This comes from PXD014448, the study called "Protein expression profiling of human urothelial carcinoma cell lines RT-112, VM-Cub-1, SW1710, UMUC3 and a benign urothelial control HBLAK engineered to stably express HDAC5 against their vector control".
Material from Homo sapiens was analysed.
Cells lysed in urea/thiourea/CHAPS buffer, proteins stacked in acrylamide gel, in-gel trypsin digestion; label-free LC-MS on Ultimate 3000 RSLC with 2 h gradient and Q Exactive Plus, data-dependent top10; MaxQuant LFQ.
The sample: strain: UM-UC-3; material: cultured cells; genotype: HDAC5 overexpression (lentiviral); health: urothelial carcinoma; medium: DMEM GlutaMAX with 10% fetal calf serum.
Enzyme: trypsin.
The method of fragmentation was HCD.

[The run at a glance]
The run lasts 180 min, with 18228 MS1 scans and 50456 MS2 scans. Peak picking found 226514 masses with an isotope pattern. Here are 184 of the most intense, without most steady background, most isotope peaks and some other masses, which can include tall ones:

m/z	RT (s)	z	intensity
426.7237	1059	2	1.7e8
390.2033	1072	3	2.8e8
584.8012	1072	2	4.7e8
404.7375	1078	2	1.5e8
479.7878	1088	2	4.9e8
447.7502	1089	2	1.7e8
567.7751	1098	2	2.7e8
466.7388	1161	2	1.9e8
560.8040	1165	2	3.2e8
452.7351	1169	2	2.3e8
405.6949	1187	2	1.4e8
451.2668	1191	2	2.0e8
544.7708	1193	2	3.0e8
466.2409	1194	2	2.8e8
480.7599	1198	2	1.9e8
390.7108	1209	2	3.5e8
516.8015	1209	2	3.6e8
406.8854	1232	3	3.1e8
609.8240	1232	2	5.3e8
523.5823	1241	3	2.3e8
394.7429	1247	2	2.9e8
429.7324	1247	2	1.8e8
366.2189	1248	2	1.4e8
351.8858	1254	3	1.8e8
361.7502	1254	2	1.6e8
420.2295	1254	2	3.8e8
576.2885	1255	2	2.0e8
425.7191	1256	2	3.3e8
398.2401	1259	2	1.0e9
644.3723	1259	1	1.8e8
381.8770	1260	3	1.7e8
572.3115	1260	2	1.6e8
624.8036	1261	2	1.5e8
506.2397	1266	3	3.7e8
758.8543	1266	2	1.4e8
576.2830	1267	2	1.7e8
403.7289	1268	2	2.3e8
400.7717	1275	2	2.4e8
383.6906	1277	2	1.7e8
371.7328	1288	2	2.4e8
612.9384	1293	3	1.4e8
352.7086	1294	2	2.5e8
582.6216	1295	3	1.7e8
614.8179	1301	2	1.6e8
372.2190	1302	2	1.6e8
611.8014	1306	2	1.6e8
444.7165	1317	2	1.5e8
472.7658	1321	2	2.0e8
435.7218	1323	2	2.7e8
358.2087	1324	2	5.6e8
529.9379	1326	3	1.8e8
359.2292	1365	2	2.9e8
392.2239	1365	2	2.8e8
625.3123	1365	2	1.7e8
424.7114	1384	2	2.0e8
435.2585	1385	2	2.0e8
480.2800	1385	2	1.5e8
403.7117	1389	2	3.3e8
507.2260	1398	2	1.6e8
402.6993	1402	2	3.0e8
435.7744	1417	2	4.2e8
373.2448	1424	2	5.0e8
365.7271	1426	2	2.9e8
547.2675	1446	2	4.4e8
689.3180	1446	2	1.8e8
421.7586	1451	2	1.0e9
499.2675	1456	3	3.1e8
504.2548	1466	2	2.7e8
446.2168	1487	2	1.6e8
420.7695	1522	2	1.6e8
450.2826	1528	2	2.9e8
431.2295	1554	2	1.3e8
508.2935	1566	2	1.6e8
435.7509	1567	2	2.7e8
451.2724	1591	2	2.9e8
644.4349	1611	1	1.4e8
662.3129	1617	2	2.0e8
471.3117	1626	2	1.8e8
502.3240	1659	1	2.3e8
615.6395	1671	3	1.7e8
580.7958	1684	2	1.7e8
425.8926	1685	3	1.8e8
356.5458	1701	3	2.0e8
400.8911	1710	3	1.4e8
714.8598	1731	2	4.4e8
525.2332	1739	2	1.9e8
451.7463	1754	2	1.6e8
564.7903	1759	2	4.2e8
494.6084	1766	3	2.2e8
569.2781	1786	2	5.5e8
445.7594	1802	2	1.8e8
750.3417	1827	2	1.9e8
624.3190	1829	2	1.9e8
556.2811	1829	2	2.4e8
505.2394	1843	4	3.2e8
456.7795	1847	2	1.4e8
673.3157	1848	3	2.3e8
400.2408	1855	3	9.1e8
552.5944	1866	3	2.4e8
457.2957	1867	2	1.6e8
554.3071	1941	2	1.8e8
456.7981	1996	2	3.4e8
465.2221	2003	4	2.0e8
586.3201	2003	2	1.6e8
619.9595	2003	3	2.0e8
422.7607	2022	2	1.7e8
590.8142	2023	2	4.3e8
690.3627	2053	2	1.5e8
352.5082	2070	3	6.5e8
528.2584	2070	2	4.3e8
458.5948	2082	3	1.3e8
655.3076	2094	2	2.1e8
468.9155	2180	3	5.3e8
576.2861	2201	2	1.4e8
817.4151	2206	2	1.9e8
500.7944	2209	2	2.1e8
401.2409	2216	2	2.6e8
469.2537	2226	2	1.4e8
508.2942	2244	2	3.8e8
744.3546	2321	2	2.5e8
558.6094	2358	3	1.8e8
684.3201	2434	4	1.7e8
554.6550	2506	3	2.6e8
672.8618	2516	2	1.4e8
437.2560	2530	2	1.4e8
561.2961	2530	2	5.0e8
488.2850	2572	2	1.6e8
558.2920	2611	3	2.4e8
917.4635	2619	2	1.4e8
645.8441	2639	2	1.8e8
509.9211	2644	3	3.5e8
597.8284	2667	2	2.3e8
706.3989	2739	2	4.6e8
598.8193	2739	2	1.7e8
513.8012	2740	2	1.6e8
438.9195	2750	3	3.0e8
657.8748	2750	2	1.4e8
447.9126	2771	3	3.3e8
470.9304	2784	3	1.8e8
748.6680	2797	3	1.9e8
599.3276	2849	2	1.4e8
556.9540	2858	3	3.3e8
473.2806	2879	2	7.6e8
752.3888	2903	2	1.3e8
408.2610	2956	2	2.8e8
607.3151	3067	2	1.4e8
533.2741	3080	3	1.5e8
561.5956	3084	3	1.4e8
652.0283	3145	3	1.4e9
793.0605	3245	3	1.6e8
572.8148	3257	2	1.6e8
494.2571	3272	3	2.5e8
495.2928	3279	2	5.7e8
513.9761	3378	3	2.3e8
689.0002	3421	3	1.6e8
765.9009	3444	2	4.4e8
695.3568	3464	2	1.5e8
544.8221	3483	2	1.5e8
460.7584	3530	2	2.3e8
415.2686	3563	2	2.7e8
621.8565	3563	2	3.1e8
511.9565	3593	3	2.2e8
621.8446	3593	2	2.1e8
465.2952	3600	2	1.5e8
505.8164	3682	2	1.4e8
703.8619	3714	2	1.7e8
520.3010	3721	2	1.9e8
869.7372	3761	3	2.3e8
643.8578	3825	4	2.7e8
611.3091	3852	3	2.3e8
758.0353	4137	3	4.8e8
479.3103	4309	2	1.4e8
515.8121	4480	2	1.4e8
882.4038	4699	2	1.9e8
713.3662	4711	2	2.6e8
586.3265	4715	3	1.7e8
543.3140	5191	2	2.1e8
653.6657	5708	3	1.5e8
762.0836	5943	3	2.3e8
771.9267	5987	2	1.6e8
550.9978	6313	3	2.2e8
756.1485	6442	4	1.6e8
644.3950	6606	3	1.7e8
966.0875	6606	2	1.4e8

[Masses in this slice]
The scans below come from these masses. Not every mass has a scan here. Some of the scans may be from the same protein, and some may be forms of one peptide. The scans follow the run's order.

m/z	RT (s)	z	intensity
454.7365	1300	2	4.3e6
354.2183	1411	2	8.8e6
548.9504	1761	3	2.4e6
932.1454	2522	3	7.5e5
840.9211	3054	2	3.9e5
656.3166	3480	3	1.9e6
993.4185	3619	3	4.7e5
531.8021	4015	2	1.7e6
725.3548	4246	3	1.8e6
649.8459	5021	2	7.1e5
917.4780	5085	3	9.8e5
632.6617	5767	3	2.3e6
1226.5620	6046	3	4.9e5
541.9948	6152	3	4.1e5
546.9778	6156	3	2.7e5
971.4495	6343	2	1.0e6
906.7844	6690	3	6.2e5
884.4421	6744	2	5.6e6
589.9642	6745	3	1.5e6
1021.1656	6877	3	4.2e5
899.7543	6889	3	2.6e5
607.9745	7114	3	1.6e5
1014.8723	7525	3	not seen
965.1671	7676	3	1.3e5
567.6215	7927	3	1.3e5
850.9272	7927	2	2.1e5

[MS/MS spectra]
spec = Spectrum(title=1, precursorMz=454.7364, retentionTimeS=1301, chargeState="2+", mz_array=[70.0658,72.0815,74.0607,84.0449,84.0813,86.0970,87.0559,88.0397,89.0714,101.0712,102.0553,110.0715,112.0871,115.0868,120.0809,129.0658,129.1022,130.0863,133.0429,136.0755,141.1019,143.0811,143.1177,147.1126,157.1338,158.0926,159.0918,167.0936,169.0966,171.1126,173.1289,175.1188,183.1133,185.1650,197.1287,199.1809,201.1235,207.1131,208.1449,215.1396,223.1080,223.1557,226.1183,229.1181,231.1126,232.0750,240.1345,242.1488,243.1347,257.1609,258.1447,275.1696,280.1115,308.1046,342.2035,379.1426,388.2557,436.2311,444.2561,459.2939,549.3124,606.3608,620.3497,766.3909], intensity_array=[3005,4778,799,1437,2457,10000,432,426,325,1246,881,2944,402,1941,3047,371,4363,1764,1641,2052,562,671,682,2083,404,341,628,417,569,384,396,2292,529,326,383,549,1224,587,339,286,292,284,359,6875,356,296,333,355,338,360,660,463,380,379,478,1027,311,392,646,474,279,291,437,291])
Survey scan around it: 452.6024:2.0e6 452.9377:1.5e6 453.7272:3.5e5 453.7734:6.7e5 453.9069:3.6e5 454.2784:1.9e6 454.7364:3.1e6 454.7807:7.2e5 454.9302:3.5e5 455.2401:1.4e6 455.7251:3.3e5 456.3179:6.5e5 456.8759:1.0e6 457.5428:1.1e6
Top hit: AAC[Carbamidomethyl]FAIQK (confidence 0.99)
Protein: Serine palmitoyltransferase 1 (SPTLC1, O15269)
Fragment assignments:
| m/z | ion |
|---|---|
| 147.1126 | y1+ |
| 275.1696 | y2+ |
| 388.2557 | y3+ |
| 459.2939 | y4+ |
| 606.3608 | y5+ |
| 766.3909 | y6+ |
| 143.0811 | b2+ |
| 129.1022 | y1-H2O+ |
| 130.0863 | y1-NH3+ |
| 257.1609 | y2-H2O+ |
| 258.1447 | y2-NH3+ |
| 115.0868 | a2+ |
| 379.1426 | internal-AC[Carbamidomethyl]F |
| 84.0449 | imm Q-NH3 |
| 84.0813 | imm K-NH3 |
| 86.0970 | imm L/I |
| 101.0712 | imm Q |
| 120.0809 | imm F |
| 133.0429 | imm C(cam) |

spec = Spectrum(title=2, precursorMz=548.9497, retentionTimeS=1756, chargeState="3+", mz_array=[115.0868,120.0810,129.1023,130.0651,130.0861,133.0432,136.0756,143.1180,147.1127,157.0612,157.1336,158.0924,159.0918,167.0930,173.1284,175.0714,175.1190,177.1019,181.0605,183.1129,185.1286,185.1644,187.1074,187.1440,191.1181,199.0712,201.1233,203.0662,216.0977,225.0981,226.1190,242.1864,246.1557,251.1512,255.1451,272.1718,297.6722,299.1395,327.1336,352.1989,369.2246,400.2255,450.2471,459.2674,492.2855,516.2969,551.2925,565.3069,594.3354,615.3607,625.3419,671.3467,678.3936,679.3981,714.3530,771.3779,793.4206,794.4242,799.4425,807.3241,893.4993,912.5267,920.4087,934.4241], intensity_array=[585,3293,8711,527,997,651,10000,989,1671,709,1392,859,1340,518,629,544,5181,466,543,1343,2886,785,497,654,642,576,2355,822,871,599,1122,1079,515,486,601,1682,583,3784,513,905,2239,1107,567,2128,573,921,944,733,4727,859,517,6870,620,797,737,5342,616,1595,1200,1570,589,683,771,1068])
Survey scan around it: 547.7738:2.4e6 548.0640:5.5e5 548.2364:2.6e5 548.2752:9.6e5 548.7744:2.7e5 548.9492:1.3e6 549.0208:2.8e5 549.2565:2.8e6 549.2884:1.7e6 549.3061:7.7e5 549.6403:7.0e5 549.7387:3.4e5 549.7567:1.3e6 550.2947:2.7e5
Top hit: EVSEEHNLLPQPPR (confidence 0.90)
Protein: DNA polymerase delta subunit 2 (POLD2, P49005)
Fragment assignments:
| m/z | ion |
|---|---|
| 175.1190 | y1+ |
| 272.1718 | y2+ |
| 369.2246 | y3+ |
| 594.3354 | y5+ |
| 297.6722 | y5++ |
| 158.0924 | y1-NH3+ |
| 255.1451 | y2-NH3+ |
| 352.1989 | y3-NH3+ |
| 459.2674 | y8-NH3++ |
| 807.3241 | b7-H2O+ |
| 920.4087 | b8-H2O+ |
| 201.1233 | a2+ |

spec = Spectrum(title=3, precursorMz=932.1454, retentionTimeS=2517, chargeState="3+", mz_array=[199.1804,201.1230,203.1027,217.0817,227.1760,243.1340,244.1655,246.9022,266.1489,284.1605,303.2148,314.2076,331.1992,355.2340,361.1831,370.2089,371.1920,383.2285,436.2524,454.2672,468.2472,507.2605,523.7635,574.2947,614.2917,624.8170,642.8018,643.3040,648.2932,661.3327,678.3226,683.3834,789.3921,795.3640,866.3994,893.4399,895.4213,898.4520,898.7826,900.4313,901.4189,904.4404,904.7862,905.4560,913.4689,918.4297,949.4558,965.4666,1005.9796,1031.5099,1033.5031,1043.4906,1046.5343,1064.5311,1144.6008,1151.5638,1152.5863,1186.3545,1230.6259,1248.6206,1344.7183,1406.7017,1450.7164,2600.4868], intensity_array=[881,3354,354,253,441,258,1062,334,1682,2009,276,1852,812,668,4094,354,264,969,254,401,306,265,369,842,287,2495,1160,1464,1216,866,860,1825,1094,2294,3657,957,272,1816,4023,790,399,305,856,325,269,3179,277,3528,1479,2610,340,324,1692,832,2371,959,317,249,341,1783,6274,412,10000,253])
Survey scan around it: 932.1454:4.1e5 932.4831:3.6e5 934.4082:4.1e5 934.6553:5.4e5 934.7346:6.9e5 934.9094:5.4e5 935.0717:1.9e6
Top hit: no confident match

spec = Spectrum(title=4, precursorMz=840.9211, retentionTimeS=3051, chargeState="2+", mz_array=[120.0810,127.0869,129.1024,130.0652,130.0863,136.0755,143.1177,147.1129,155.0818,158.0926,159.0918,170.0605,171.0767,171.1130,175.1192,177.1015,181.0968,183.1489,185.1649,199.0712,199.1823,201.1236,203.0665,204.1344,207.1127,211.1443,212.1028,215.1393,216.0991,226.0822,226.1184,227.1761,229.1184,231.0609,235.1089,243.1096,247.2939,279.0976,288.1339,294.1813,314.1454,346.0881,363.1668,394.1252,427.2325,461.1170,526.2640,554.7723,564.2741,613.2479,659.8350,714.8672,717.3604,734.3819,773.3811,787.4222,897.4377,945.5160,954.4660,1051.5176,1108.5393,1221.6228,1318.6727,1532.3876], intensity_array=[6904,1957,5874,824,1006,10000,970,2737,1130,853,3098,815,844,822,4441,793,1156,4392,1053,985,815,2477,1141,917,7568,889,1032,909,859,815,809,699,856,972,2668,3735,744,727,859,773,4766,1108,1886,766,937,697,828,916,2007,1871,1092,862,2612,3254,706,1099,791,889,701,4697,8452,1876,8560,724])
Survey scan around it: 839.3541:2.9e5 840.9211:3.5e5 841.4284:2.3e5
Top hit: SFQPLGPGYGISQSSR (confidence 0.99)
Protein: Isoform 3 of CLIP-associating protein 2 (CLASP2, O75122-3)
Fragment assignments:
| m/z | ion |
|---|---|
| 175.1192 | y1+ |
| 564.2741 | y5+ |
| 734.3819 | y7+ |
| 897.4377 | y8+ |
| 954.4660 | y9+ |
| 1051.5176 | y10+ |
| 526.2640 | y10++ |
| 1108.5393 | y11+ |
| 554.7723 | y11++ |
| 1221.6228 | y12+ |
| 1318.6727 | y13+ |
| 659.8350 | y13++ |
| 235.1089 | b2+ |
| 363.1668 | b3+ |
| 158.0926 | y1-NH3+ |
| 717.3604 | y7-NH3+ |
| 714.8672 | y14-H2O++ |
| 207.1127 | a2+ |
| 127.0869 | internal-GP-CO |
| 143.1177 | internal-LG-CO |
| 155.0818 | internal-GP |
| 171.1130 | internal-LG |
| 183.1489 | internal-PL-CO |
| 201.1236 | internal-IS |
| 211.1443 | internal-PL |
| 212.1028 | internal-GPG |
| 216.0991 | internal-SQ |
| 226.1184 | internal-QP |
| 120.0810 | imm F |
| 136.0755 | imm Y |

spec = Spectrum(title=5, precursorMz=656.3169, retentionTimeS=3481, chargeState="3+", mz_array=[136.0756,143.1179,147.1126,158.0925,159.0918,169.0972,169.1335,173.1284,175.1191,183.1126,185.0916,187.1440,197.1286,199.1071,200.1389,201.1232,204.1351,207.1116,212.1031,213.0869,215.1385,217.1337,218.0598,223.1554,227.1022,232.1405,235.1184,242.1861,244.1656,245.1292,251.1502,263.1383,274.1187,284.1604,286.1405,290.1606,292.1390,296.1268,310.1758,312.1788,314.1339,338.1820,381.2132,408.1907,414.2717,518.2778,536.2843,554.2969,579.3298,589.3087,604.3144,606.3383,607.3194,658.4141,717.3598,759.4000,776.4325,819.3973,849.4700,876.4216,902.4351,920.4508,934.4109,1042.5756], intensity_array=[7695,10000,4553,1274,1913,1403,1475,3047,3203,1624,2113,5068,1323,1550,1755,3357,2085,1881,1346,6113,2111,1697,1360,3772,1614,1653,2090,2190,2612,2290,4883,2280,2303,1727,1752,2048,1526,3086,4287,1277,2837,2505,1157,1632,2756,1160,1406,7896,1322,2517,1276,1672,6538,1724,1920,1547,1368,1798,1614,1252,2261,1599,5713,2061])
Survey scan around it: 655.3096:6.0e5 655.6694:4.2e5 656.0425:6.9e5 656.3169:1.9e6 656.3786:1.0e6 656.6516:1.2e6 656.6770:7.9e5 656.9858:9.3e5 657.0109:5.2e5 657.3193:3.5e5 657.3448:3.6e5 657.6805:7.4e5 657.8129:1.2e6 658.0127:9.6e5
Top hit: HISPTAPDTLGC[Carbamidomethyl]YPFYK (confidence 0.99)
Protein: DNA polymerase delta subunit 2 (POLD2, P49005)
Fragment assignments:
| m/z | ion |
|---|---|
| 147.1126 | y1+ |
| 310.1758 | y2+ |
| 554.2969 | y4+ |
| 717.3598 | y5+ |
| 934.4109 | y7+ |
| 251.1502 | b2+ |
| 338.1820 | b3+ |
| 536.2843 | b5+ |
| 607.3194 | b6+ |
| 819.3973 | b8+ |
| 920.4508 | b9+ |
| 589.3087 | b6-H2O+ |
| 902.4351 | b9-H2O+ |
| 223.1554 | a2+ |
| 286.1405 | internal-SPT |
| 314.1339 | internal-PDT |
| 408.1907 | internal-YPF |
| 136.0756 | imm Y |

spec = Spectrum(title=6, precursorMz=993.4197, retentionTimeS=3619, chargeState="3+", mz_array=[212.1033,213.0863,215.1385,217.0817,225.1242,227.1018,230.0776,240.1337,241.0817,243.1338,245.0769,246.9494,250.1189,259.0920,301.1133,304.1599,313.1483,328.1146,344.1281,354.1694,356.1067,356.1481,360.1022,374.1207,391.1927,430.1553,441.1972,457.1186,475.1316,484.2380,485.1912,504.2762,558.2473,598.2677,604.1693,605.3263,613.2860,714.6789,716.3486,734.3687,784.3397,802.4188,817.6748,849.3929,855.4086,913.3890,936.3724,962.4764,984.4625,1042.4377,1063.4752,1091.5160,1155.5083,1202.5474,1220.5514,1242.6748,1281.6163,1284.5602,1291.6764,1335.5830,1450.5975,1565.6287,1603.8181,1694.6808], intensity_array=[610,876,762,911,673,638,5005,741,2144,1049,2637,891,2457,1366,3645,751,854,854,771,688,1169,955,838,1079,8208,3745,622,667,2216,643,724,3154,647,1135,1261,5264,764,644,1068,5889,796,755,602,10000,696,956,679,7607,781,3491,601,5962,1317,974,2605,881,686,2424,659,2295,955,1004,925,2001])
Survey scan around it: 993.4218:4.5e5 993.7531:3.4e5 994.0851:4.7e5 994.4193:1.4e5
Top hit: [Carbamidomethyl]-GDAEKPEEELEEDDDEELDETLSER (confidence 0.75); alternatively other (confidence 0.25)
Protein: Mitochondrial import receptor subunit TOM22 homolog (TOMM22, Q9NS69), if the peptide is right
Fragment assignments:
| m/z | ion |
|---|---|
| 304.1599 | y2+ |
| 391.1927 | y3+ |
| 504.2762 | y4+ |
| 605.3263 | y5+ |
| 734.3687 | y6+ |
| 849.3929 | y7+ |
| 962.4764 | y8+ |
| 1091.5160 | y9+ |
| 1220.5514 | y10+ |
| 1335.5830 | y11+ |
| 1450.5975 | y12+ |
| 1565.6287 | y13+ |
| 1694.6808 | y14+ |
| 230.0776 | b2+ |
| 301.1133 | b3+ |
| 430.1553 | b4+ |
| 558.2473 | b5+ |
| 784.3397 | b7+ |
| 913.3890 | b8+ |
| 1042.4377 | b9+ |
| 1155.5083 | b10+ |
| 1284.5602 | b11+ |
| 716.3486 | y6-H2O+ |
| 1202.5474 | y10-H2O+ |
| 215.1385 | internal-TL |
| 217.0817 | internal-SE |
| 225.1242 | internal-EL-H2O |
| 227.1018 | internal-PE |
| 241.0817 | internal-EE-H2O |
| 243.1338 | internal-EL |
| 245.0769 | internal-ED |
| 259.0920 | internal-EE |
| 356.1067 | internal-EED-H2O |
| 360.1022 | internal-EDD |
| 374.1207 | internal-EED |
| 475.1316 | internal-EDDD |
| 484.2380 | internal-EKPE |
| 598.2677 | internal-PEEEL |

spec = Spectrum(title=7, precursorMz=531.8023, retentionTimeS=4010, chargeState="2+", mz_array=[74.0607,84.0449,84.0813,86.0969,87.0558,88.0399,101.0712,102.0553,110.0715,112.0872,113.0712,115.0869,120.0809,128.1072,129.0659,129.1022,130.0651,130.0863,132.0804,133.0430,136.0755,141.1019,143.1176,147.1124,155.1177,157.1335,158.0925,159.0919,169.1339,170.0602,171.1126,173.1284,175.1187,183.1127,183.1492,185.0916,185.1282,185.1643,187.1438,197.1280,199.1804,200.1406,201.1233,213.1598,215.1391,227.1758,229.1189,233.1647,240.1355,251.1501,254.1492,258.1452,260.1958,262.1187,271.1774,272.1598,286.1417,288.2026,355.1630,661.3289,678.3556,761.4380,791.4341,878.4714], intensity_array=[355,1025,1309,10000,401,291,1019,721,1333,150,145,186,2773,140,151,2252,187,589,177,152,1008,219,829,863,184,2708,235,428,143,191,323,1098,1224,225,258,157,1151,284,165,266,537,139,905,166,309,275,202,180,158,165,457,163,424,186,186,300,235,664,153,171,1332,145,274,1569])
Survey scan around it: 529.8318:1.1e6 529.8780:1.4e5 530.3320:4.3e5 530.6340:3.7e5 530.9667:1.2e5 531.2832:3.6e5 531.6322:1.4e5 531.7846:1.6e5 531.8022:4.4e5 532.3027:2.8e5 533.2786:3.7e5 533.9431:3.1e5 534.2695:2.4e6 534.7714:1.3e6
Top hit: ALSIFNELR (confidence 0.99)
Protein: Cell division cycle protein 23 homolog (CDC23, Q9UJX2)
Fragment assignments:
| m/z | ion |
|---|---|
| 175.1187 | y1+ |
| 288.2026 | y2+ |
| 678.3556 | y5+ |
| 791.4341 | y6+ |
| 878.4714 | y7+ |
| 185.1282 | b2+ |
| 272.1598 | b3+ |
| 158.0925 | y1-NH3+ |
| 271.1774 | y2-NH3+ |
| 661.3289 | y5-NH3+ |
| 254.1492 | b3-H2O+ |
| 157.1335 | a2+ |
| 173.1284 | internal-LS-CO |
| 183.1127 | internal-LS-H2O |
| 201.1233 | internal-LS |
| 262.1187 | internal-FN |
| 84.0449 | imm E-H2O |
| 86.0969 | imm L/I |
| 87.0558 | imm N |
| 102.0553 | imm E |
| 112.0872 | imm R-NH3 |
| 120.0809 | imm F |

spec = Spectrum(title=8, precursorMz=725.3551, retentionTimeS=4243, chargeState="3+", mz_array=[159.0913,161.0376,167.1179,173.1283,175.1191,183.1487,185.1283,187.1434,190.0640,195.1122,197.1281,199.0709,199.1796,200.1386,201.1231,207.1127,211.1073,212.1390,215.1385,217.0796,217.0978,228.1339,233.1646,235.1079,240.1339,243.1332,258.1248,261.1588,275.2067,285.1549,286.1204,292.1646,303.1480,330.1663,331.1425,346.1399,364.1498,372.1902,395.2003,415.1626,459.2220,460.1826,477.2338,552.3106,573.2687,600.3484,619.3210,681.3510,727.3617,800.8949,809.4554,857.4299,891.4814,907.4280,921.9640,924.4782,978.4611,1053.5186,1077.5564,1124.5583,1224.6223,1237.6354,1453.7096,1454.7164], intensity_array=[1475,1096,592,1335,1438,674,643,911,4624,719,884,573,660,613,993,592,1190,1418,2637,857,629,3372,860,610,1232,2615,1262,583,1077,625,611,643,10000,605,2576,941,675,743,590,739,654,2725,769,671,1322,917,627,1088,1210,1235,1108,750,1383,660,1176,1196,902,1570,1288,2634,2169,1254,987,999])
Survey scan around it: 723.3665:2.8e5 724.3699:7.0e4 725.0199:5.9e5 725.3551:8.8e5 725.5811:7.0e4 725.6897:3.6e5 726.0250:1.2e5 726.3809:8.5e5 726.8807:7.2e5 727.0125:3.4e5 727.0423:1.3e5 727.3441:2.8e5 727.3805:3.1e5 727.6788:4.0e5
Top hit: ESLQDLAAERGDVEREAER with an M+1 precursor (confidence 0.60); alternatively other (confidence 0.40)
Protein: Ciliary rootlet coiled-coil protein 2 (CROCC2, H7BZ55), if the peptide is right
Fragment assignments:
| m/z | ion |
|---|---|
| 175.1191 | y1+ |
| 395.2003 | y6++ |
| 800.8949 | y14++ |
| 217.0796 | b2+ |
| 330.1663 | b3+ |
| 199.0709 | b2-H2O+ |

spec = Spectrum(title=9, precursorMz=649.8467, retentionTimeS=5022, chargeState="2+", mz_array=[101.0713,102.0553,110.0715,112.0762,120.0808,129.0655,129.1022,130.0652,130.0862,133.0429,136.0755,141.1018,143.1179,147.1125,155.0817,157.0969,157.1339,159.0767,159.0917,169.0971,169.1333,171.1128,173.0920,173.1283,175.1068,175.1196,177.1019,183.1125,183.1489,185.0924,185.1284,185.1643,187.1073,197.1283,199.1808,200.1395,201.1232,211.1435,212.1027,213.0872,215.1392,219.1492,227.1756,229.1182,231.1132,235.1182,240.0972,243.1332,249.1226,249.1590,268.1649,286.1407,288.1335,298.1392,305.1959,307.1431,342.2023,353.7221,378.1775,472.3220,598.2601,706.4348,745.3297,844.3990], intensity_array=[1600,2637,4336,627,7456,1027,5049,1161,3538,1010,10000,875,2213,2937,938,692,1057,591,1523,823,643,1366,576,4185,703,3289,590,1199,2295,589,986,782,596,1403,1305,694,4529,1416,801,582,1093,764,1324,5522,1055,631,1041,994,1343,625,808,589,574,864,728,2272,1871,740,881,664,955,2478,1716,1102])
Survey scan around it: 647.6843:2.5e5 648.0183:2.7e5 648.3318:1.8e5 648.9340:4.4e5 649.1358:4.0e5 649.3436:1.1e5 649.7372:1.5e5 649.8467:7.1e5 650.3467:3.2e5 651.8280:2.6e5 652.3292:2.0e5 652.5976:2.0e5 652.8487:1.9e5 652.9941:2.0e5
Top hit: VELLVFGYAC[Carbamidomethyl]K (confidence 0.99)
Protein: Splicing factor, suppressor of white-apricot homolog (SFSWAP, Q12872)
Fragment assignments:
| m/z | ion |
|---|---|
| 147.1125 | y1+ |
| 307.1431 | y2+ |
| 378.1775 | y3+ |
| 598.2601 | y5+ |
| 745.3297 | y6+ |
| 844.3990 | y7+ |
| 229.1182 | b2+ |
| 342.2023 | b3+ |
| 129.1022 | y1-H2O+ |
| 130.0862 | y1-NH3+ |
| 201.1232 | a2+ |
| 102.0553 | imm E |
| 120.0808 | imm F |
| 133.0429 | imm C(cam) |
| 136.0755 | imm Y |

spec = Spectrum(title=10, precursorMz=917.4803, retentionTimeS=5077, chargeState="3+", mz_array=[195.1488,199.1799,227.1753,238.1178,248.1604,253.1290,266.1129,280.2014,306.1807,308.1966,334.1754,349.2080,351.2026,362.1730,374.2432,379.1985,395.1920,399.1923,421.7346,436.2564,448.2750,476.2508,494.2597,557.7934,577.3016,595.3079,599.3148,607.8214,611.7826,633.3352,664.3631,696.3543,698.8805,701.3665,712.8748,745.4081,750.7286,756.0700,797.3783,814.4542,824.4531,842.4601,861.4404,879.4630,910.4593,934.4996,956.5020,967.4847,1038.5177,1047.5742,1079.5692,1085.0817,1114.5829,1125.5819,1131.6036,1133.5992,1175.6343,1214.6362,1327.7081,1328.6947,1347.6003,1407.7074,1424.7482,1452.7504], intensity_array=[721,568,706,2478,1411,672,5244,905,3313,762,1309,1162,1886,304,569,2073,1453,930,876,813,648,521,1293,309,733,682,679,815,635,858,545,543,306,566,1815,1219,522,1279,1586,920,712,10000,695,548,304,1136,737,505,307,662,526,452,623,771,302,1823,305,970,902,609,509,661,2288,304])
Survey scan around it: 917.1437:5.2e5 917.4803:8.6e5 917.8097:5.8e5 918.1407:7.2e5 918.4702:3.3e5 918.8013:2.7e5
Top hit: M[Oxidation]KDVLYLMNSIPLPQKSSAQSPER with an M+2 precursor (confidence 0.30); alternatively other (confidence 0.70)
Protein: Intermembrane lipid transfer protein VPS13C (VPS13C, Q709C8), if the peptide is right
Fragment assignments:
| m/z | ion |
|---|---|
| 1214.6362 | y11+ |
| 607.8214 | y11++ |
| 1327.7081 | y12+ |
| 664.3631 | y12++ |
| 1424.7482 | y13+ |
| 712.8748 | y13++ |
| 879.4630 | b7+ |
| 1407.7074 | y13-NH3+ |
| 861.4404 | b7-H2O+ |

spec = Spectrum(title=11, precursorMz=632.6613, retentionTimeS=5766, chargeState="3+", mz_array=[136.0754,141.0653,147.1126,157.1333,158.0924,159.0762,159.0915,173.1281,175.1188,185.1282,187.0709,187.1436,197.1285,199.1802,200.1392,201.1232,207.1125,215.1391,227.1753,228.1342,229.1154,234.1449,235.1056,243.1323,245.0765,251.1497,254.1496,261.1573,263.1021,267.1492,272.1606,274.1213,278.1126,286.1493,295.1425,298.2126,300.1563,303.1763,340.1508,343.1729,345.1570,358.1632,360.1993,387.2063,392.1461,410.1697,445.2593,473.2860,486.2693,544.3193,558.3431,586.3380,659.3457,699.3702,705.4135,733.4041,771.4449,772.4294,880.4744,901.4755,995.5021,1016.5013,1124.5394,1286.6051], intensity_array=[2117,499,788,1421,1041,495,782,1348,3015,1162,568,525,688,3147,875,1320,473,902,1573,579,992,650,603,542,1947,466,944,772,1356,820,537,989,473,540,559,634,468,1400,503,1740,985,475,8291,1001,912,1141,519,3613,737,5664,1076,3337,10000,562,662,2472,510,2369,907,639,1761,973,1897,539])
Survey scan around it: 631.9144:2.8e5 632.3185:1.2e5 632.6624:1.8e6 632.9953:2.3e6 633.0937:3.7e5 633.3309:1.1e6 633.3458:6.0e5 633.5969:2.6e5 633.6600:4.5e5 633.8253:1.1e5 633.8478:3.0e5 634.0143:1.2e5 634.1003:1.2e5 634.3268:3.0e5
Top hit: KAC[Carbamidomethyl]LIFFDEIDAIGGAR (confidence 0.99)
Protein: 26S proteasome regulatory subunit 7 (PSMC2, P35998)
Fragment assignments:
| m/z | ion |
|---|---|
| 175.1188 | y1+ |
| 303.1763 | y3+ |
| 360.1993 | y4+ |
| 473.2860 | y5+ |
| 544.3193 | y6+ |
| 659.3457 | y7+ |
| 772.4294 | y8+ |
| 901.4755 | y9+ |
| 1016.5013 | y10+ |
| 200.1392 | b2+ |
| 586.3380 | b5+ |
| 733.4041 | b6+ |
| 880.4744 | b7+ |
| 995.5021 | b8+ |
| 1124.5394 | b9+ |
| 158.0924 | y1-NH3+ |
| 286.1493 | y3-NH3+ |
| 343.1729 | y4-NH3+ |
| 558.3431 | a5+ |
| 705.4135 | a6+ |
| 157.1333 | internal-AI-CO |
| 159.0762 | internal-DA-CO |
| 185.1282 | internal-AI |
| 187.0709 | internal-DA |
| 199.1802 | internal-LI-CO |
| 215.1391 | internal-EI-CO |
| 227.1753 | internal-LI |
| 228.1342 | internal-IGG |
| 235.1056 | internal-FD-CO |
| 243.1323 | internal-EI |
| 245.0765 | internal-DE |
| 261.1573 | internal-IF |
| 263.1021 | internal-FD |
| 267.1492 | internal-FF-CO |
| 274.1213 | internal-C[Carbamidomethyl]L |
| 295.1425 | internal-FF |
| 300.1563 | internal-IDA |
| 340.1508 | internal-DEI-H2O |
| 345.1570 | internal-AC[Carbamidomethyl]L |
| 358.1632 | internal-DEI |
| 387.2063 | internal-C[Carbamidomethyl]LI |
| 392.1461 | internal-FDE |
| 410.1697 | internal-FFD |

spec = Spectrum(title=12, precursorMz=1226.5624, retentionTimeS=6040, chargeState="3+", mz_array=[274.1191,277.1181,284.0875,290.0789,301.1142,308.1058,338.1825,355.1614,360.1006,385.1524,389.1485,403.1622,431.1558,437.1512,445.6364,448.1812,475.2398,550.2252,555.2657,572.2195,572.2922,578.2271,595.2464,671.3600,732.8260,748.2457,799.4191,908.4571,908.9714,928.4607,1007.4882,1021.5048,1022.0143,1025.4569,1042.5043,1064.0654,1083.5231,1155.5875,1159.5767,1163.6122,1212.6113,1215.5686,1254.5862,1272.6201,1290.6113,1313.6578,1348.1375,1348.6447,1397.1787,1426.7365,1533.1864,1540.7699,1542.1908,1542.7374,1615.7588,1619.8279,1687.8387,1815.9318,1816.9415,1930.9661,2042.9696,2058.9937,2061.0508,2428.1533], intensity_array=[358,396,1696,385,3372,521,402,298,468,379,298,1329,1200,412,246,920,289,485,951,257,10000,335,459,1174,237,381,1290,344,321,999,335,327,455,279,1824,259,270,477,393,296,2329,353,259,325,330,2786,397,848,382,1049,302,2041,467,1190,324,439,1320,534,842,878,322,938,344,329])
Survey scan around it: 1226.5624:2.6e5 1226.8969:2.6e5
Top hit: GNEFFC[Carbamidomethyl]EVDEDYIQ[Deamidated]DKFNLTGLNEQVPHYR (confidence 0.35); alternatively GNEFFC[Carbamidomethyl]EVDEDYIQDKFNLTGLNEQVPHYR with an M+1 precursor (confidence 0.10); alternatively GNEFFC[Carbamidomethyl]EVDEDYIQDKFN[Deamidated]LTGLNEQVPHYR (confidence 0.05); alternatively other (confidence 0.50)
Protein: Casein kinase II subunit beta (CSNK2B, P67870), if the peptide is right
Fragment assignments for the leading candidate:
| m/z | ion |
|---|---|
| 338.1825 | y2+ |
| 475.2398 | y3+ |
| 572.2922 | y4+ |
| 671.3600 | y5+ |
| 799.4191 | y6+ |
| 928.4607 | y7+ |
| 1042.5043 | y8+ |
| 1155.5875 | y9+ |
| 1212.6113 | y10+ |
| 1313.6578 | y11+ |
| 1426.7365 | y12+ |
| 1540.7699 | y13+ |
| 1687.8387 | y14+ |
| 1815.9318 | y15+ |
| 1930.9661 | y16+ |
| 1290.6113 | y21++ |
| 1348.1375 | y22++ |
| 1542.1908 | y25++ |
| 1615.7588 | y26++ |
| 301.1142 | b3+ |
| 448.1812 | b4+ |
| 595.2464 | b5+ |
| 555.2657 | y4-NH3+ |
| 2042.9696 | y17-NH3+ |
| 1021.5048 | y17-H2O++ |
| 1159.5767 | y19-H2O++ |
| 1533.1864 | y25-H2O++ |
| 284.0875 | b3-NH3+ |
| 431.1558 | b4-NH3+ |
| 578.2271 | b5-NH3+ |
| 277.1181 | internal-EF |
| 290.0789 | internal-C[Carbamidomethyl]E |
| 308.1058 | internal-FC[Carbamidomethyl] |
| 360.1006 | internal-DED |
| 389.1485 | internal-C[Carbamidomethyl]EV |
| 437.1512 | internal-FC[Carbamidomethyl]E |
| 1022.0143 | y17-H2O++ isotope |
| 1348.6447 | y22++ isotope |
| 1816.9415 | y15+ isotope |

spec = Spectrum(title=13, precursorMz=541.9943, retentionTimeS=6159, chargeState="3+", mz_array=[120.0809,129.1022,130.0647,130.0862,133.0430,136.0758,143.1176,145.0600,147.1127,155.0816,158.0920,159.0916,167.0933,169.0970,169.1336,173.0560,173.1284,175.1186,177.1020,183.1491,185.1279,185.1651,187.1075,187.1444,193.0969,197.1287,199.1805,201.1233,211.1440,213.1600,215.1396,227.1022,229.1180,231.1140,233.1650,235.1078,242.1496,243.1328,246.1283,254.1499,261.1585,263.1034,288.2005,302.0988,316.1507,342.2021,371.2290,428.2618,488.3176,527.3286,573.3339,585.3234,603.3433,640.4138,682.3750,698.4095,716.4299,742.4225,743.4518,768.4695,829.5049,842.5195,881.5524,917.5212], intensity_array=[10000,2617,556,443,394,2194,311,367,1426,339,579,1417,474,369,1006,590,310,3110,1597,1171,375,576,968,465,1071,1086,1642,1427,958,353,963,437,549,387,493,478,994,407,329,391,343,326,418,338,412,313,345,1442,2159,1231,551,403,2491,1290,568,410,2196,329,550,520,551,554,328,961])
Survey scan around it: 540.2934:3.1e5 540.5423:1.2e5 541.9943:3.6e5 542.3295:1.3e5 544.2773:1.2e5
Top hit: IEKVDLPLIDSLIR (confidence 0.99)
Protein: Protein SAAL1 (SAAL1, Q96ER3)
Fragment assignments:
| m/z | ion |
|---|---|
| 175.1186 | y1+ |
| 288.2005 | y2+ |
| 488.3176 | y4+ |
| 603.3433 | y5+ |
| 716.4299 | y6+ |
| 829.5049 | y7+ |
| 243.1328 | b2+ |
| 371.2290 | b3+ |
| 585.3234 | b5+ |
| 698.4095 | b6+ |
| 158.0920 | y1-NH3+ |
| 215.1396 | a2+ |
| 316.1507 | internal-IDS |
| 342.2021 | internal-LID |

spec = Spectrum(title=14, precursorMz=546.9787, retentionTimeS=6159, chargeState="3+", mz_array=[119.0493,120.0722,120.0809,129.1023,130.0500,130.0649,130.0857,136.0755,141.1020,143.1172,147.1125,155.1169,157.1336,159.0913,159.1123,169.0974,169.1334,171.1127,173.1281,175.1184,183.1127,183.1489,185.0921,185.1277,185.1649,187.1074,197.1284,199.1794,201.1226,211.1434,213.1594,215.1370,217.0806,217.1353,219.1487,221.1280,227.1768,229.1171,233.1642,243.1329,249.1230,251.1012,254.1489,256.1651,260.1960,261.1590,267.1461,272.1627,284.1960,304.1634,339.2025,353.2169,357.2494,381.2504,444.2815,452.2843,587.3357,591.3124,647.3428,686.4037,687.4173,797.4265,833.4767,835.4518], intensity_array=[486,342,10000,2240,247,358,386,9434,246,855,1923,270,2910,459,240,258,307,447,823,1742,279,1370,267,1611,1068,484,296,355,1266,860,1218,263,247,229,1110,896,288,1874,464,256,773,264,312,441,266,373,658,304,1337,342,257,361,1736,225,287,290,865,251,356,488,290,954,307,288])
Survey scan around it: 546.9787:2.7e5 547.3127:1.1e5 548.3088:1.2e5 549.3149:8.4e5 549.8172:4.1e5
Top hit: ALAVTFTTFVTEPLK with an M+1 precursor (confidence 0.99)
Protein: Chloride channel CLIC-like protein 1 (CLCC1, Q96S66)
Fragment assignments:
| m/z | ion |
|---|---|
| 147.1125 | y1+ |
| 260.1960 | y2+ |
| 357.2494 | y3+ |
| 587.3357 | y5+ |
| 686.4037 | y6+ |
| 833.4767 | y7+ |
| 185.1277 | b2+ |
| 256.1651 | b3+ |
| 129.1023 | y1-H2O+ |
| 130.0857 | y1-NH3+ |
| 157.1336 | a2+ |
| 284.1960 | internal-LAV |
| 120.0809 | imm F |

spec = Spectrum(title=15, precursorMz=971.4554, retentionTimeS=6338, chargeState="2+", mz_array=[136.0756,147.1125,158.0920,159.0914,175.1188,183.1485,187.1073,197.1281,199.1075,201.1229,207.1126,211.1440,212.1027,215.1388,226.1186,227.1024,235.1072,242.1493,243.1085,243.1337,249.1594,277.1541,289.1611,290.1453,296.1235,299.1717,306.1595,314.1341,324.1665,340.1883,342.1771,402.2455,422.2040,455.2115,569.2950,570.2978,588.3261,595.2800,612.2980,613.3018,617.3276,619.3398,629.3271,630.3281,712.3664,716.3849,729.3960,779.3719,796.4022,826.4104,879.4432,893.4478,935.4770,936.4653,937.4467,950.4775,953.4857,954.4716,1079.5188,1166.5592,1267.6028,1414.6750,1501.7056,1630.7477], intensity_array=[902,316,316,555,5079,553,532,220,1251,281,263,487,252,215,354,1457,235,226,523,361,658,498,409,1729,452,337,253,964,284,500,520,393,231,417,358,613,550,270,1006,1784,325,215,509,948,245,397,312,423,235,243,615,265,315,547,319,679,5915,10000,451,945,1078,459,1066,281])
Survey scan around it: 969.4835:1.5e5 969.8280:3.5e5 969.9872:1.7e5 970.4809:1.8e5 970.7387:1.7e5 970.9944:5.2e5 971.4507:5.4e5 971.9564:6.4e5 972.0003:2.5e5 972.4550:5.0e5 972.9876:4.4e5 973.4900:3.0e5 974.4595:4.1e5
Top hit: DVPESFTSEAYQWLNR (confidence 0.99)
Protein: WD repeat-containing protein 75 (WDR75, Q8IWA0)
Fragment assignments:
| m/z | ion |
|---|---|
| 175.1188 | y1+ |
| 289.1611 | y2+ |
| 402.2455 | y3+ |
| 588.3261 | y4+ |
| 716.3849 | y5+ |
| 879.4432 | y6+ |
| 950.4775 | y7+ |
| 1079.5188 | y8+ |
| 1166.5592 | y9+ |
| 1267.6028 | y10+ |
| 1414.6750 | y11+ |
| 1501.7056 | y12+ |
| 1630.7477 | y13+ |
| 158.0920 | y1-NH3+ |
| 187.1073 | a2+ |
| 296.1235 | internal-PES-H2O |
| 314.1341 | internal-PES |
| 136.0756 | imm Y |
| 159.0914 | imm W |

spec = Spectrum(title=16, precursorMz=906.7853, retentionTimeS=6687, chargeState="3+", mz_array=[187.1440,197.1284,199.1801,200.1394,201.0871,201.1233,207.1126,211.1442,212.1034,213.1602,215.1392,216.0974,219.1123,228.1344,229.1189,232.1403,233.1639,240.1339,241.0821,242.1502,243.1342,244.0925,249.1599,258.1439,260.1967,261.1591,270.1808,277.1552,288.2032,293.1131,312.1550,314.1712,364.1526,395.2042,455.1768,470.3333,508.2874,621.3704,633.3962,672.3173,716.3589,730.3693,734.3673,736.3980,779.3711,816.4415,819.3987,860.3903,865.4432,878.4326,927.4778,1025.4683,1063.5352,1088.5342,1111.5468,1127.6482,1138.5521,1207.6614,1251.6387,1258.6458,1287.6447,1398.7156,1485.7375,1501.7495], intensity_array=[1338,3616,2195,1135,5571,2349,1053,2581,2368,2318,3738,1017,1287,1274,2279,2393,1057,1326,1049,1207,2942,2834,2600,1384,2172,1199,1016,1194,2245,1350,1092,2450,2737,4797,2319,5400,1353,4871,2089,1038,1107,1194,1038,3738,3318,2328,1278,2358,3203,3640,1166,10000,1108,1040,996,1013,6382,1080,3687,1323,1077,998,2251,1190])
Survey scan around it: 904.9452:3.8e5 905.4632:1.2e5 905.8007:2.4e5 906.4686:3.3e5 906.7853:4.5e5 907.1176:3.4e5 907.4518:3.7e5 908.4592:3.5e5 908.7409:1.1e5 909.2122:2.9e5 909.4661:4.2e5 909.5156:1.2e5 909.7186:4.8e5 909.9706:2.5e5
Top hit: EKESFIIEEQSFLLC[Carbamidomethyl]EDLLYGR (confidence 0.99)
Protein: M-phase phosphoprotein 6 (MPHOSPH6, Q99547)
Fragment assignments:
| m/z | ion |
|---|---|
| 232.1403 | y2+ |
| 395.2042 | y3+ |
| 508.2874 | y4+ |
| 621.3704 | y5+ |
| 736.3980 | y6+ |
| 865.4432 | y7+ |
| 1025.4683 | y8+ |
| 1138.5521 | y9+ |
| 1251.6387 | y10+ |
| 1398.7156 | y11+ |
| 1485.7375 | y12+ |
| 258.1439 | b2+ |
| 734.3673 | b6+ |
| 240.1339 | b2-H2O+ |
| 716.3589 | b6-H2O+ |
| 364.1526 | internal-ESF |

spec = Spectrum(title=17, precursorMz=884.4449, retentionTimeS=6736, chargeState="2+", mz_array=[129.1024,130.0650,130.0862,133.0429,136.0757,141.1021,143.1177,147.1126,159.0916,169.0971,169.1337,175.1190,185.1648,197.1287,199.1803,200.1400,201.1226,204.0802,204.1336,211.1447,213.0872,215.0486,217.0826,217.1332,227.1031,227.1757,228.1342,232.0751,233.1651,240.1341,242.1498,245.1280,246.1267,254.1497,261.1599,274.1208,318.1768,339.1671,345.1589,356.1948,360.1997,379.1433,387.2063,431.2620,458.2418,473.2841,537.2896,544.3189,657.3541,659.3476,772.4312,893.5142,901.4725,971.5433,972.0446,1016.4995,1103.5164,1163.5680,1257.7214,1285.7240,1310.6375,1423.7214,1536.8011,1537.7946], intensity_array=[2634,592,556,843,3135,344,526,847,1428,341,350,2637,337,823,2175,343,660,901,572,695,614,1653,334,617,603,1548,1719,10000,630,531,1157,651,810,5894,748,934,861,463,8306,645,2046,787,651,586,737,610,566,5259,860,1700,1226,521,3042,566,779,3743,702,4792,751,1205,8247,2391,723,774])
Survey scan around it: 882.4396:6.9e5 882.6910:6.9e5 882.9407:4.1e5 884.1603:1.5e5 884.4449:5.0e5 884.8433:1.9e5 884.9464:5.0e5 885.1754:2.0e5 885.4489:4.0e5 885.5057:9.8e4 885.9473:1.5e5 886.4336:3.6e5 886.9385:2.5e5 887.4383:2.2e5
Relative to scan 11, this peptide measures about 128.09 Da lighter. Recurring here: that scan's y1+, y4+, y5+, y6+, y7+, y8+, y9+ and y10+. Moved by the same mass: that scan's b5+ to 458.2418 (b4+ here).
Top hit: AC[Carbamidomethyl]LIFFDEIDAIGGAR (confidence 0.99)
Protein: 26S proteasome regulatory subunit 7 (PSMC2, P35998)
Fragment assignments:
| m/z | ion |
|---|---|
| 175.1190 | y1+ |
| 360.1997 | y4+ |
| 473.2841 | y5+ |
| 544.3189 | y6+ |
| 659.3476 | y7+ |
| 772.4312 | y8+ |
| 901.4725 | y9+ |
| 1016.4995 | y10+ |
| 1163.5680 | y11+ |
| 1310.6375 | y12+ |
| 1423.7214 | y13+ |
| 1536.8011 | y14+ |
| 232.0751 | b2+ |
| 345.1589 | b3+ |
| 458.2418 | b4+ |
| 204.0802 | a2+ |
| 199.1803 | internal-LI-CO |
| 227.1757 | internal-LI |
| 228.1342 | internal-IGG |
| 233.1651 | internal-IF-CO |
| 242.1498 | internal-AIG |
| 246.1267 | internal-C[Carbamidomethyl]L-CO |
| 261.1599 | internal-IF |
| 274.1208 | internal-C[Carbamidomethyl]L |
| 387.2063 | internal-C[Carbamidomethyl]LI |
| 133.0429 | imm C(cam) |
| 1537.7946 | y14+ isotope |

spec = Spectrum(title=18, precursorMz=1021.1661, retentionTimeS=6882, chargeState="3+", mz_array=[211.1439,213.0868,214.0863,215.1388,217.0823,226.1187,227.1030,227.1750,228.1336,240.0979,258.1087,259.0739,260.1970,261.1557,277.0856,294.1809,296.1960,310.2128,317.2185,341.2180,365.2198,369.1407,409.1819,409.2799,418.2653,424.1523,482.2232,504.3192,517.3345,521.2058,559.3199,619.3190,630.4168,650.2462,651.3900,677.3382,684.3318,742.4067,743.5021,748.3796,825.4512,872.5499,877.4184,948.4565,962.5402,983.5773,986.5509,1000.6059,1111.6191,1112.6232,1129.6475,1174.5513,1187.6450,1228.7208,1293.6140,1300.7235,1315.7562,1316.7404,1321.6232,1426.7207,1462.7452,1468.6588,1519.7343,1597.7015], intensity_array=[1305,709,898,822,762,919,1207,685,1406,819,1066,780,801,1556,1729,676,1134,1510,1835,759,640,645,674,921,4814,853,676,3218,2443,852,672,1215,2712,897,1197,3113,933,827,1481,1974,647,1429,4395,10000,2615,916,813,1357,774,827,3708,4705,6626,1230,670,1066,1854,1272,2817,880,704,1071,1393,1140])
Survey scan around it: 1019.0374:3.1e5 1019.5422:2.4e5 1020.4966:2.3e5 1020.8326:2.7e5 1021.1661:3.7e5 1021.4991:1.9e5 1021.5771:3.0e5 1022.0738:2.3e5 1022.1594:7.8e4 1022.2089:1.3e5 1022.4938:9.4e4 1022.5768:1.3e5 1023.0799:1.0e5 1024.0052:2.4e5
Top hit: Q[Deamidated]FAPIHAEAPEFM[Oxidation]EMSVEQEILVTGIK (confidence 0.85); alternatively other (confidence 0.15)
Protein: ATP synthase F(1) complex subunit beta, mitochondrial (ATP5F1B, P06576)
Fragment assignments:
| m/z | ion |
|---|---|
| 260.1970 | y2+ |
| 317.2185 | y3+ |
| 418.2653 | y4+ |
| 517.3345 | y5+ |
| 630.4168 | y6+ |
| 743.5021 | y7+ |
| 872.5499 | y8+ |
| 1000.6059 | y9+ |
| 1129.6475 | y10+ |
| 1228.7208 | y11+ |
| 1315.7562 | y12+ |
| 983.5773 | y9-NH3+ |
| 1112.6232 | y10-NH3+ |
| 677.3382 | b6-H2O+ |
| 748.3796 | b7-H2O+ |
| 877.4184 | b8-H2O+ |
| 948.4565 | b9-H2O+ |
| 1174.5513 | b11-H2O+ |
| 1321.6232 | b12-H2O+ |
| 1468.6588 | b13-H2O+ |
| 1597.7015 | b14-H2O+ |
| 211.1439 | internal-PI |
| 227.1030 | internal-PE |
| 227.1750 | internal-IL |
| 240.0979 | internal-EQ-H2O |
| 258.1087 | internal-EQ |
| 259.0739 | internal-M[Oxidation]E-H2O |
| 277.0856 | internal-M[Oxidation]E |
| 409.1819 | internal-HAEA |
| 424.1523 | internal-EFM[Oxidation] |
| 521.2058 | internal-PEFM[Oxidation] |
| 619.3190 | internal-PIHAEA |
| 650.2462 | internal-PEFM[Oxidation]E |

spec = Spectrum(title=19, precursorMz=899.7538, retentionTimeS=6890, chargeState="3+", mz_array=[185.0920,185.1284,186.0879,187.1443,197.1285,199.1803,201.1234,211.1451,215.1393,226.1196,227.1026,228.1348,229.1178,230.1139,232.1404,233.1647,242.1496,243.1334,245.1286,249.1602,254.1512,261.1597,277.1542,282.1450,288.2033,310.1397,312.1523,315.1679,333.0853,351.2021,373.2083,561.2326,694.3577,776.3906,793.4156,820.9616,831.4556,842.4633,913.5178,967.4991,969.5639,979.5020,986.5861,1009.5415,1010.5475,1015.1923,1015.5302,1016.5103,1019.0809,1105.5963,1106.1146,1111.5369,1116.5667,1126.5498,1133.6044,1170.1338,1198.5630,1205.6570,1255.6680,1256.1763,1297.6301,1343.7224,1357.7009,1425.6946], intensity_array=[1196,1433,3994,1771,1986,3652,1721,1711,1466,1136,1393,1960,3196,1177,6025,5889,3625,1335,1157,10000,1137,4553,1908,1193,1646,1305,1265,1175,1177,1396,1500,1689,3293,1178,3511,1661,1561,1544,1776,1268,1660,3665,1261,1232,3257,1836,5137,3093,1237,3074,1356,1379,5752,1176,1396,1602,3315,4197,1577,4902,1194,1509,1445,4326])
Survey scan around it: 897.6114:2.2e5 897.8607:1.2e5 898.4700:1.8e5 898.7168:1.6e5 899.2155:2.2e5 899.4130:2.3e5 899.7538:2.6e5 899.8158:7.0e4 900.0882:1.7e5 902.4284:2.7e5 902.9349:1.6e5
Top hit: DGC[Carbamidomethyl]GQFPYDANIQIHWVSFLDGR with an M+2 precursor (confidence 0.80); alternatively DGC[Carbamidomethyl]GQFPYDAN[Deamidated]IQIHWVSFLDGR with an M+1 precursor (confidence 0.05)
A deamidated peptide is hard to tell from a heavier isotope of the unmodified one.
Protein: Intermembrane lipid transfer protein VPS13C (VPS13C, Q709C8)
Fragment assignments for the leading candidate:
| m/z | ion |
|---|---|
| 232.1404 | y2+ |
| 694.3577 | y6+ |
| 793.4156 | y7+ |
| 979.5020 | y8+ |
| 1116.5667 | y9+ |
| 1357.7009 | y11+ |
| 967.4991 | y16++ |
| 333.0853 | b3+ |
| 776.3906 | y7-NH3+ |

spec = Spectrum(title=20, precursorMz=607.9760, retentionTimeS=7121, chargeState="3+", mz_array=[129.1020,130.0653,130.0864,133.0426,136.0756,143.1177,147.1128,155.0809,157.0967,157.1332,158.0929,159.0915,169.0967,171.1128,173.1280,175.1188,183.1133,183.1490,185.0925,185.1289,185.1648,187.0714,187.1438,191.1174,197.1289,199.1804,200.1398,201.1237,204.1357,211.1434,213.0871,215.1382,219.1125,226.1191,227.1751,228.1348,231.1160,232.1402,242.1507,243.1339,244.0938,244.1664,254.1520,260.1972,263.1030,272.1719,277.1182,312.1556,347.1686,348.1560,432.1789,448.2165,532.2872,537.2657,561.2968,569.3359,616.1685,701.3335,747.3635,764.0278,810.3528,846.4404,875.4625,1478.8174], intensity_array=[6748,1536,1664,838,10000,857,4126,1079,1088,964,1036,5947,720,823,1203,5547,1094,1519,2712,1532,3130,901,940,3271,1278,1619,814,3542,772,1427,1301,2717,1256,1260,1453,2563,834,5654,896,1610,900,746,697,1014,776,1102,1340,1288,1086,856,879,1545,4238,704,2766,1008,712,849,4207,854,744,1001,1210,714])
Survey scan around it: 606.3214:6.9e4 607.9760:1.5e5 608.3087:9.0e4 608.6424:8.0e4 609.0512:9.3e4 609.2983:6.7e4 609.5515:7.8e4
Top hit: AFELELSWVGELTN[Deamidated]GR (confidence 0.99)
Protein: Proteasome subunit alpha type-3 (PSMA3, P25788)
Fragment assignments:
| m/z | ion |
|---|---|
| 175.1188 | y1+ |
| 232.1402 | y2+ |
| 347.1686 | y3+ |
| 448.2165 | y4+ |
| 561.2968 | y5+ |
| 747.3635 | y7+ |
| 846.4404 | y8+ |
| 219.1125 | b2+ |
| 348.1560 | b3+ |
| 158.0929 | y1-NH3+ |
| 191.1174 | a2+ |
| 159.0915 | imm W |

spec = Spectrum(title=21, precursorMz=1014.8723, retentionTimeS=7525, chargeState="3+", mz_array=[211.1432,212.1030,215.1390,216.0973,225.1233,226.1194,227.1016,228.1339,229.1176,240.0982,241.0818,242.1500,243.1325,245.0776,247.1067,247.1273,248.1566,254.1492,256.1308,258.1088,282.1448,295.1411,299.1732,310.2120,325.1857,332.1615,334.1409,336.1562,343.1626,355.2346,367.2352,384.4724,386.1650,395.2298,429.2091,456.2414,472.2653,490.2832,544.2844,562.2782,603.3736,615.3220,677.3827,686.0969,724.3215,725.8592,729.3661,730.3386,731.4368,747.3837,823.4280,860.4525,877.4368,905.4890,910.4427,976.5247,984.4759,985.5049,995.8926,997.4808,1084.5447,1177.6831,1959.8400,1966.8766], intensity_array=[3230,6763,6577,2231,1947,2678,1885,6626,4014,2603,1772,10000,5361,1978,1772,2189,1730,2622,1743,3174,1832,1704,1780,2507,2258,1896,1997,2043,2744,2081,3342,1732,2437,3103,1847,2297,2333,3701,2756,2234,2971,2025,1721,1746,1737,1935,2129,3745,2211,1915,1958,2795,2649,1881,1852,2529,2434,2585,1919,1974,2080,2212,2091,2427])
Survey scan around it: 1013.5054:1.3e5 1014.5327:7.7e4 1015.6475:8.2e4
Top hit: QLYNLDIIQQEYINDYGLIQIELTK with an M+2 precursor (confidence 0.80); alternatively other (confidence 0.20)
Protein: WD repeat-containing protein 75 (WDR75, Q8IWA0), if the peptide is right
Fragment assignments:
| m/z | ion |
|---|---|
| 248.1566 | y2+ |
| 490.2832 | y4+ |
| 603.3736 | y5+ |
| 731.4368 | y6+ |
| 1177.6831 | y10+ |
| 242.1500 | b2+ |
| 860.4525 | b7+ |
| 225.1233 | b2-NH3+ |
| 615.3220 | b5-NH3+ |
| 729.3661 | b6-H2O+ |
| 730.3386 | b6-NH3+ |
| 343.1626 | internal-NLD |
| 355.2346 | internal-IIQ |
| 386.1650 | internal-QQE |

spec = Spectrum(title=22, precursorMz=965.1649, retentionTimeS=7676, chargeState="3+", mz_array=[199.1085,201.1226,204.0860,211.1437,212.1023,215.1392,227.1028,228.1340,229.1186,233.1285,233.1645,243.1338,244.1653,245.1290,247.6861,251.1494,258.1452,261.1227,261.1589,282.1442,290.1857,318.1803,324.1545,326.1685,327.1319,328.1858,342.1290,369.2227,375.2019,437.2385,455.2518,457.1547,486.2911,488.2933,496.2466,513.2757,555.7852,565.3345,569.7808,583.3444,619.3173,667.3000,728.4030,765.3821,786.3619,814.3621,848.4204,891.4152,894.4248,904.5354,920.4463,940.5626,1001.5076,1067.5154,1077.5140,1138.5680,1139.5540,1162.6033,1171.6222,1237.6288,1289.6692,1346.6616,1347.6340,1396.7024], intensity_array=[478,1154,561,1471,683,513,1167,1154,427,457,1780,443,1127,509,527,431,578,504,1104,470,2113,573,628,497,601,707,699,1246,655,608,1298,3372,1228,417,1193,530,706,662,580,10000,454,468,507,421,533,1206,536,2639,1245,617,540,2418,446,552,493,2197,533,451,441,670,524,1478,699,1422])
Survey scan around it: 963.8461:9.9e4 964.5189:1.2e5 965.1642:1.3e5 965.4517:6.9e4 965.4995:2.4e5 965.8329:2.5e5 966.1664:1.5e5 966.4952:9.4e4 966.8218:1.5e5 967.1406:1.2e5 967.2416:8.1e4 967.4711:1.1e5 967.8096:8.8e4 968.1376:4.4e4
Top hit: [Carbamidomethyl]-LFGFKEDPFVFIPEDDPLFPPIEK (confidence 0.35); alternatively other (confidence 0.65)
Protein: RNA cytosine C(5)-methyltransferase NSUN2 (NSUN2, Q08J23), if the peptide is right
Fragment assignments:
| m/z | ion |
|---|---|
| 486.2911 | y4+ |
| 583.3444 | y5+ |
| 940.5626 | y8+ |
| 1396.7024 | y12+ |
| 318.1803 | b2+ |
| 375.2019 | b3+ |
| 894.4248 | b7+ |
| 496.2466 | b8++ |
| 1138.5680 | b9+ |
| 569.7808 | b9++ |
| 1237.6288 | b10+ |
| 619.3173 | b10++ |
| 258.1452 | y2-H2O+ |
| 565.3345 | y5-H2O+ |
| 290.1857 | a2+ |
| 326.1685 | internal-DPL |
| 342.1290 | internal-EDP |
| 437.2385 | internal-PPIE |
| 457.1547 | internal-PEDD |

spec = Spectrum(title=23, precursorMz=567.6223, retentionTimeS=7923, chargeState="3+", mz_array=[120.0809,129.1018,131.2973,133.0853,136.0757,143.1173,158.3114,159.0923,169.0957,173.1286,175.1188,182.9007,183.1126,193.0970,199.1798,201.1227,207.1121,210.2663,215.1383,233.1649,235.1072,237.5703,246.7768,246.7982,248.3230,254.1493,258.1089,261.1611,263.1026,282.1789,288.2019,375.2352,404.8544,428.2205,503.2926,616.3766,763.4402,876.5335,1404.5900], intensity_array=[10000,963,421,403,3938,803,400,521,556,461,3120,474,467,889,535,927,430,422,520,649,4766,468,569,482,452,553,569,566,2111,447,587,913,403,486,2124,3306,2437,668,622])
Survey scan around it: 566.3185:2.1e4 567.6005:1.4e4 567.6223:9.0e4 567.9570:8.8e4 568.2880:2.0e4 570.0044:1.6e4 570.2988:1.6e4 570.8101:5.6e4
Top hit: DFLTGMC[Carbamidomethyl]LFLQSLR (confidence 0.99)
Protein: Mannose-1-phosphate guanylyltransferase catalytic subunit beta (GMPPB, Q9Y5P6)
Fragment assignments:
| m/z | ion |
|---|---|
| 175.1188 | y1+ |
| 288.2019 | y2+ |
| 375.2352 | y3+ |
| 503.2926 | y4+ |
| 616.3766 | y5+ |
| 763.4402 | y6+ |
| 876.5335 | y7+ |
| 263.1026 | b2+ |
| 235.1072 | a2+ |
| 173.1286 | internal-SL-CO |
| 183.1126 | internal-SL-H2O |
| 201.1227 | internal-SL |
| 215.1383 | internal-LT |
| 233.1649 | internal-FL-CO |
| 261.1611 | internal-FL |
| 120.0809 | imm F |

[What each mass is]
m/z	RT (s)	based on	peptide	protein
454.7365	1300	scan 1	AAC[Carbamidomethyl]FAIQK	SPTLC1
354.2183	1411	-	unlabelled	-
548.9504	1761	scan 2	EVSEEHNLLPQPPR	POLD2
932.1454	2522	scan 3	unlabelled	-
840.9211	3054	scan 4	SFQPLGPGYGISQSSR	CLASP2
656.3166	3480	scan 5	HISPTAPDTLGC[Carbamidomethyl]YPFYK	POLD2
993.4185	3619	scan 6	[Carbamidomethyl]-GDAEKPEEELEEDDDEELDETLSER (uncertain)	TOMM22, if the peptide is right
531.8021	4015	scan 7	ALSIFNELR	CDC23
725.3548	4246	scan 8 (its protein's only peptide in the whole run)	ESLQDLAAERGDVEREAER with an M+1 precursor (uncertain)	CROCC2, if the peptide is right (rests on one peptide)
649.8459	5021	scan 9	VELLVFGYAC[Carbamidomethyl]K	SFSWAP
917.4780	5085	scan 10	M[Oxidation]KDVLYLMNSIPLPQKSSAQSPER with an M+2 precursor (only a guess)	VPS13C, if the peptide is right
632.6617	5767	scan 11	KAC[Carbamidomethyl]LIFFDEIDAIGGAR	PSMC2
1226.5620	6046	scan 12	GNEFFC[Carbamidomethyl]EVDEDYIQ[Deamidated]DKFNLTGLNEQVPHYR (only a guess)	CSNK2B, if the peptide is right
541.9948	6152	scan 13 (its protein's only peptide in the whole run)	IEKVDLPLIDSLIR	SAAL1 (rests on one peptide)
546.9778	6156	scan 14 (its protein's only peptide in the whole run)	ALAVTFTTFVTEPLK with an M+1 precursor	CLCC1 (rests on one peptide)
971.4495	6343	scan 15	DVPESFTSEAYQWLNR	WDR75
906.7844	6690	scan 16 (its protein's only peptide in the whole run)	EKESFIIEEQSFLLC[Carbamidomethyl]EDLLYGR	MPHOSPH6 (rests on one peptide)
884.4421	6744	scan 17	AC[Carbamidomethyl]LIFFDEIDAIGGAR	PSMC2
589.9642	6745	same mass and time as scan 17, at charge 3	AC[Carbamidomethyl]LIFFDEIDAIGGAR	PSMC2
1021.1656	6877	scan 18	Q[Deamidated]FAPIHAEAPEFM[Oxidation]EMSVEQEILVTGIK	ATP5F1B
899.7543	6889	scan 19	DGC[Carbamidomethyl]GQFPYDANIQIHWVSFLDGR with an M+2 precursor (uncertain)	VPS13C
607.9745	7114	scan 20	AFELELSWVGELTN[Deamidated]GR	PSMA3
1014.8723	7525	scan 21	QLYNLDIIQQEYINDYGLIQIELTK with an M+2 precursor (uncertain)	WDR75, if the peptide is right
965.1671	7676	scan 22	[Carbamidomethyl]-LFGFKEDPFVFIPEDDPLFPPIEK (only a guess)	NSUN2, if the peptide is right
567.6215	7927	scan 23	DFLTGMC[Carbamidomethyl]LFLQSLR	GMPPB
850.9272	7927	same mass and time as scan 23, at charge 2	DFLTGMC[Carbamidomethyl]LFLQSLR	GMPPB

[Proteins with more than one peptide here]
- Scans 2 and 5: 2 peptides of DNA polymerase delta subunit 2 (POLD2, P49005). These scans cover residues 110-123 and 373-389 of its 469 residues.
- Scans 11 and 17: 2 peptides of 26S proteasome regulatory subunit 7 (PSMC2, P35998). These scans cover residues 268-284 of its 433 residues.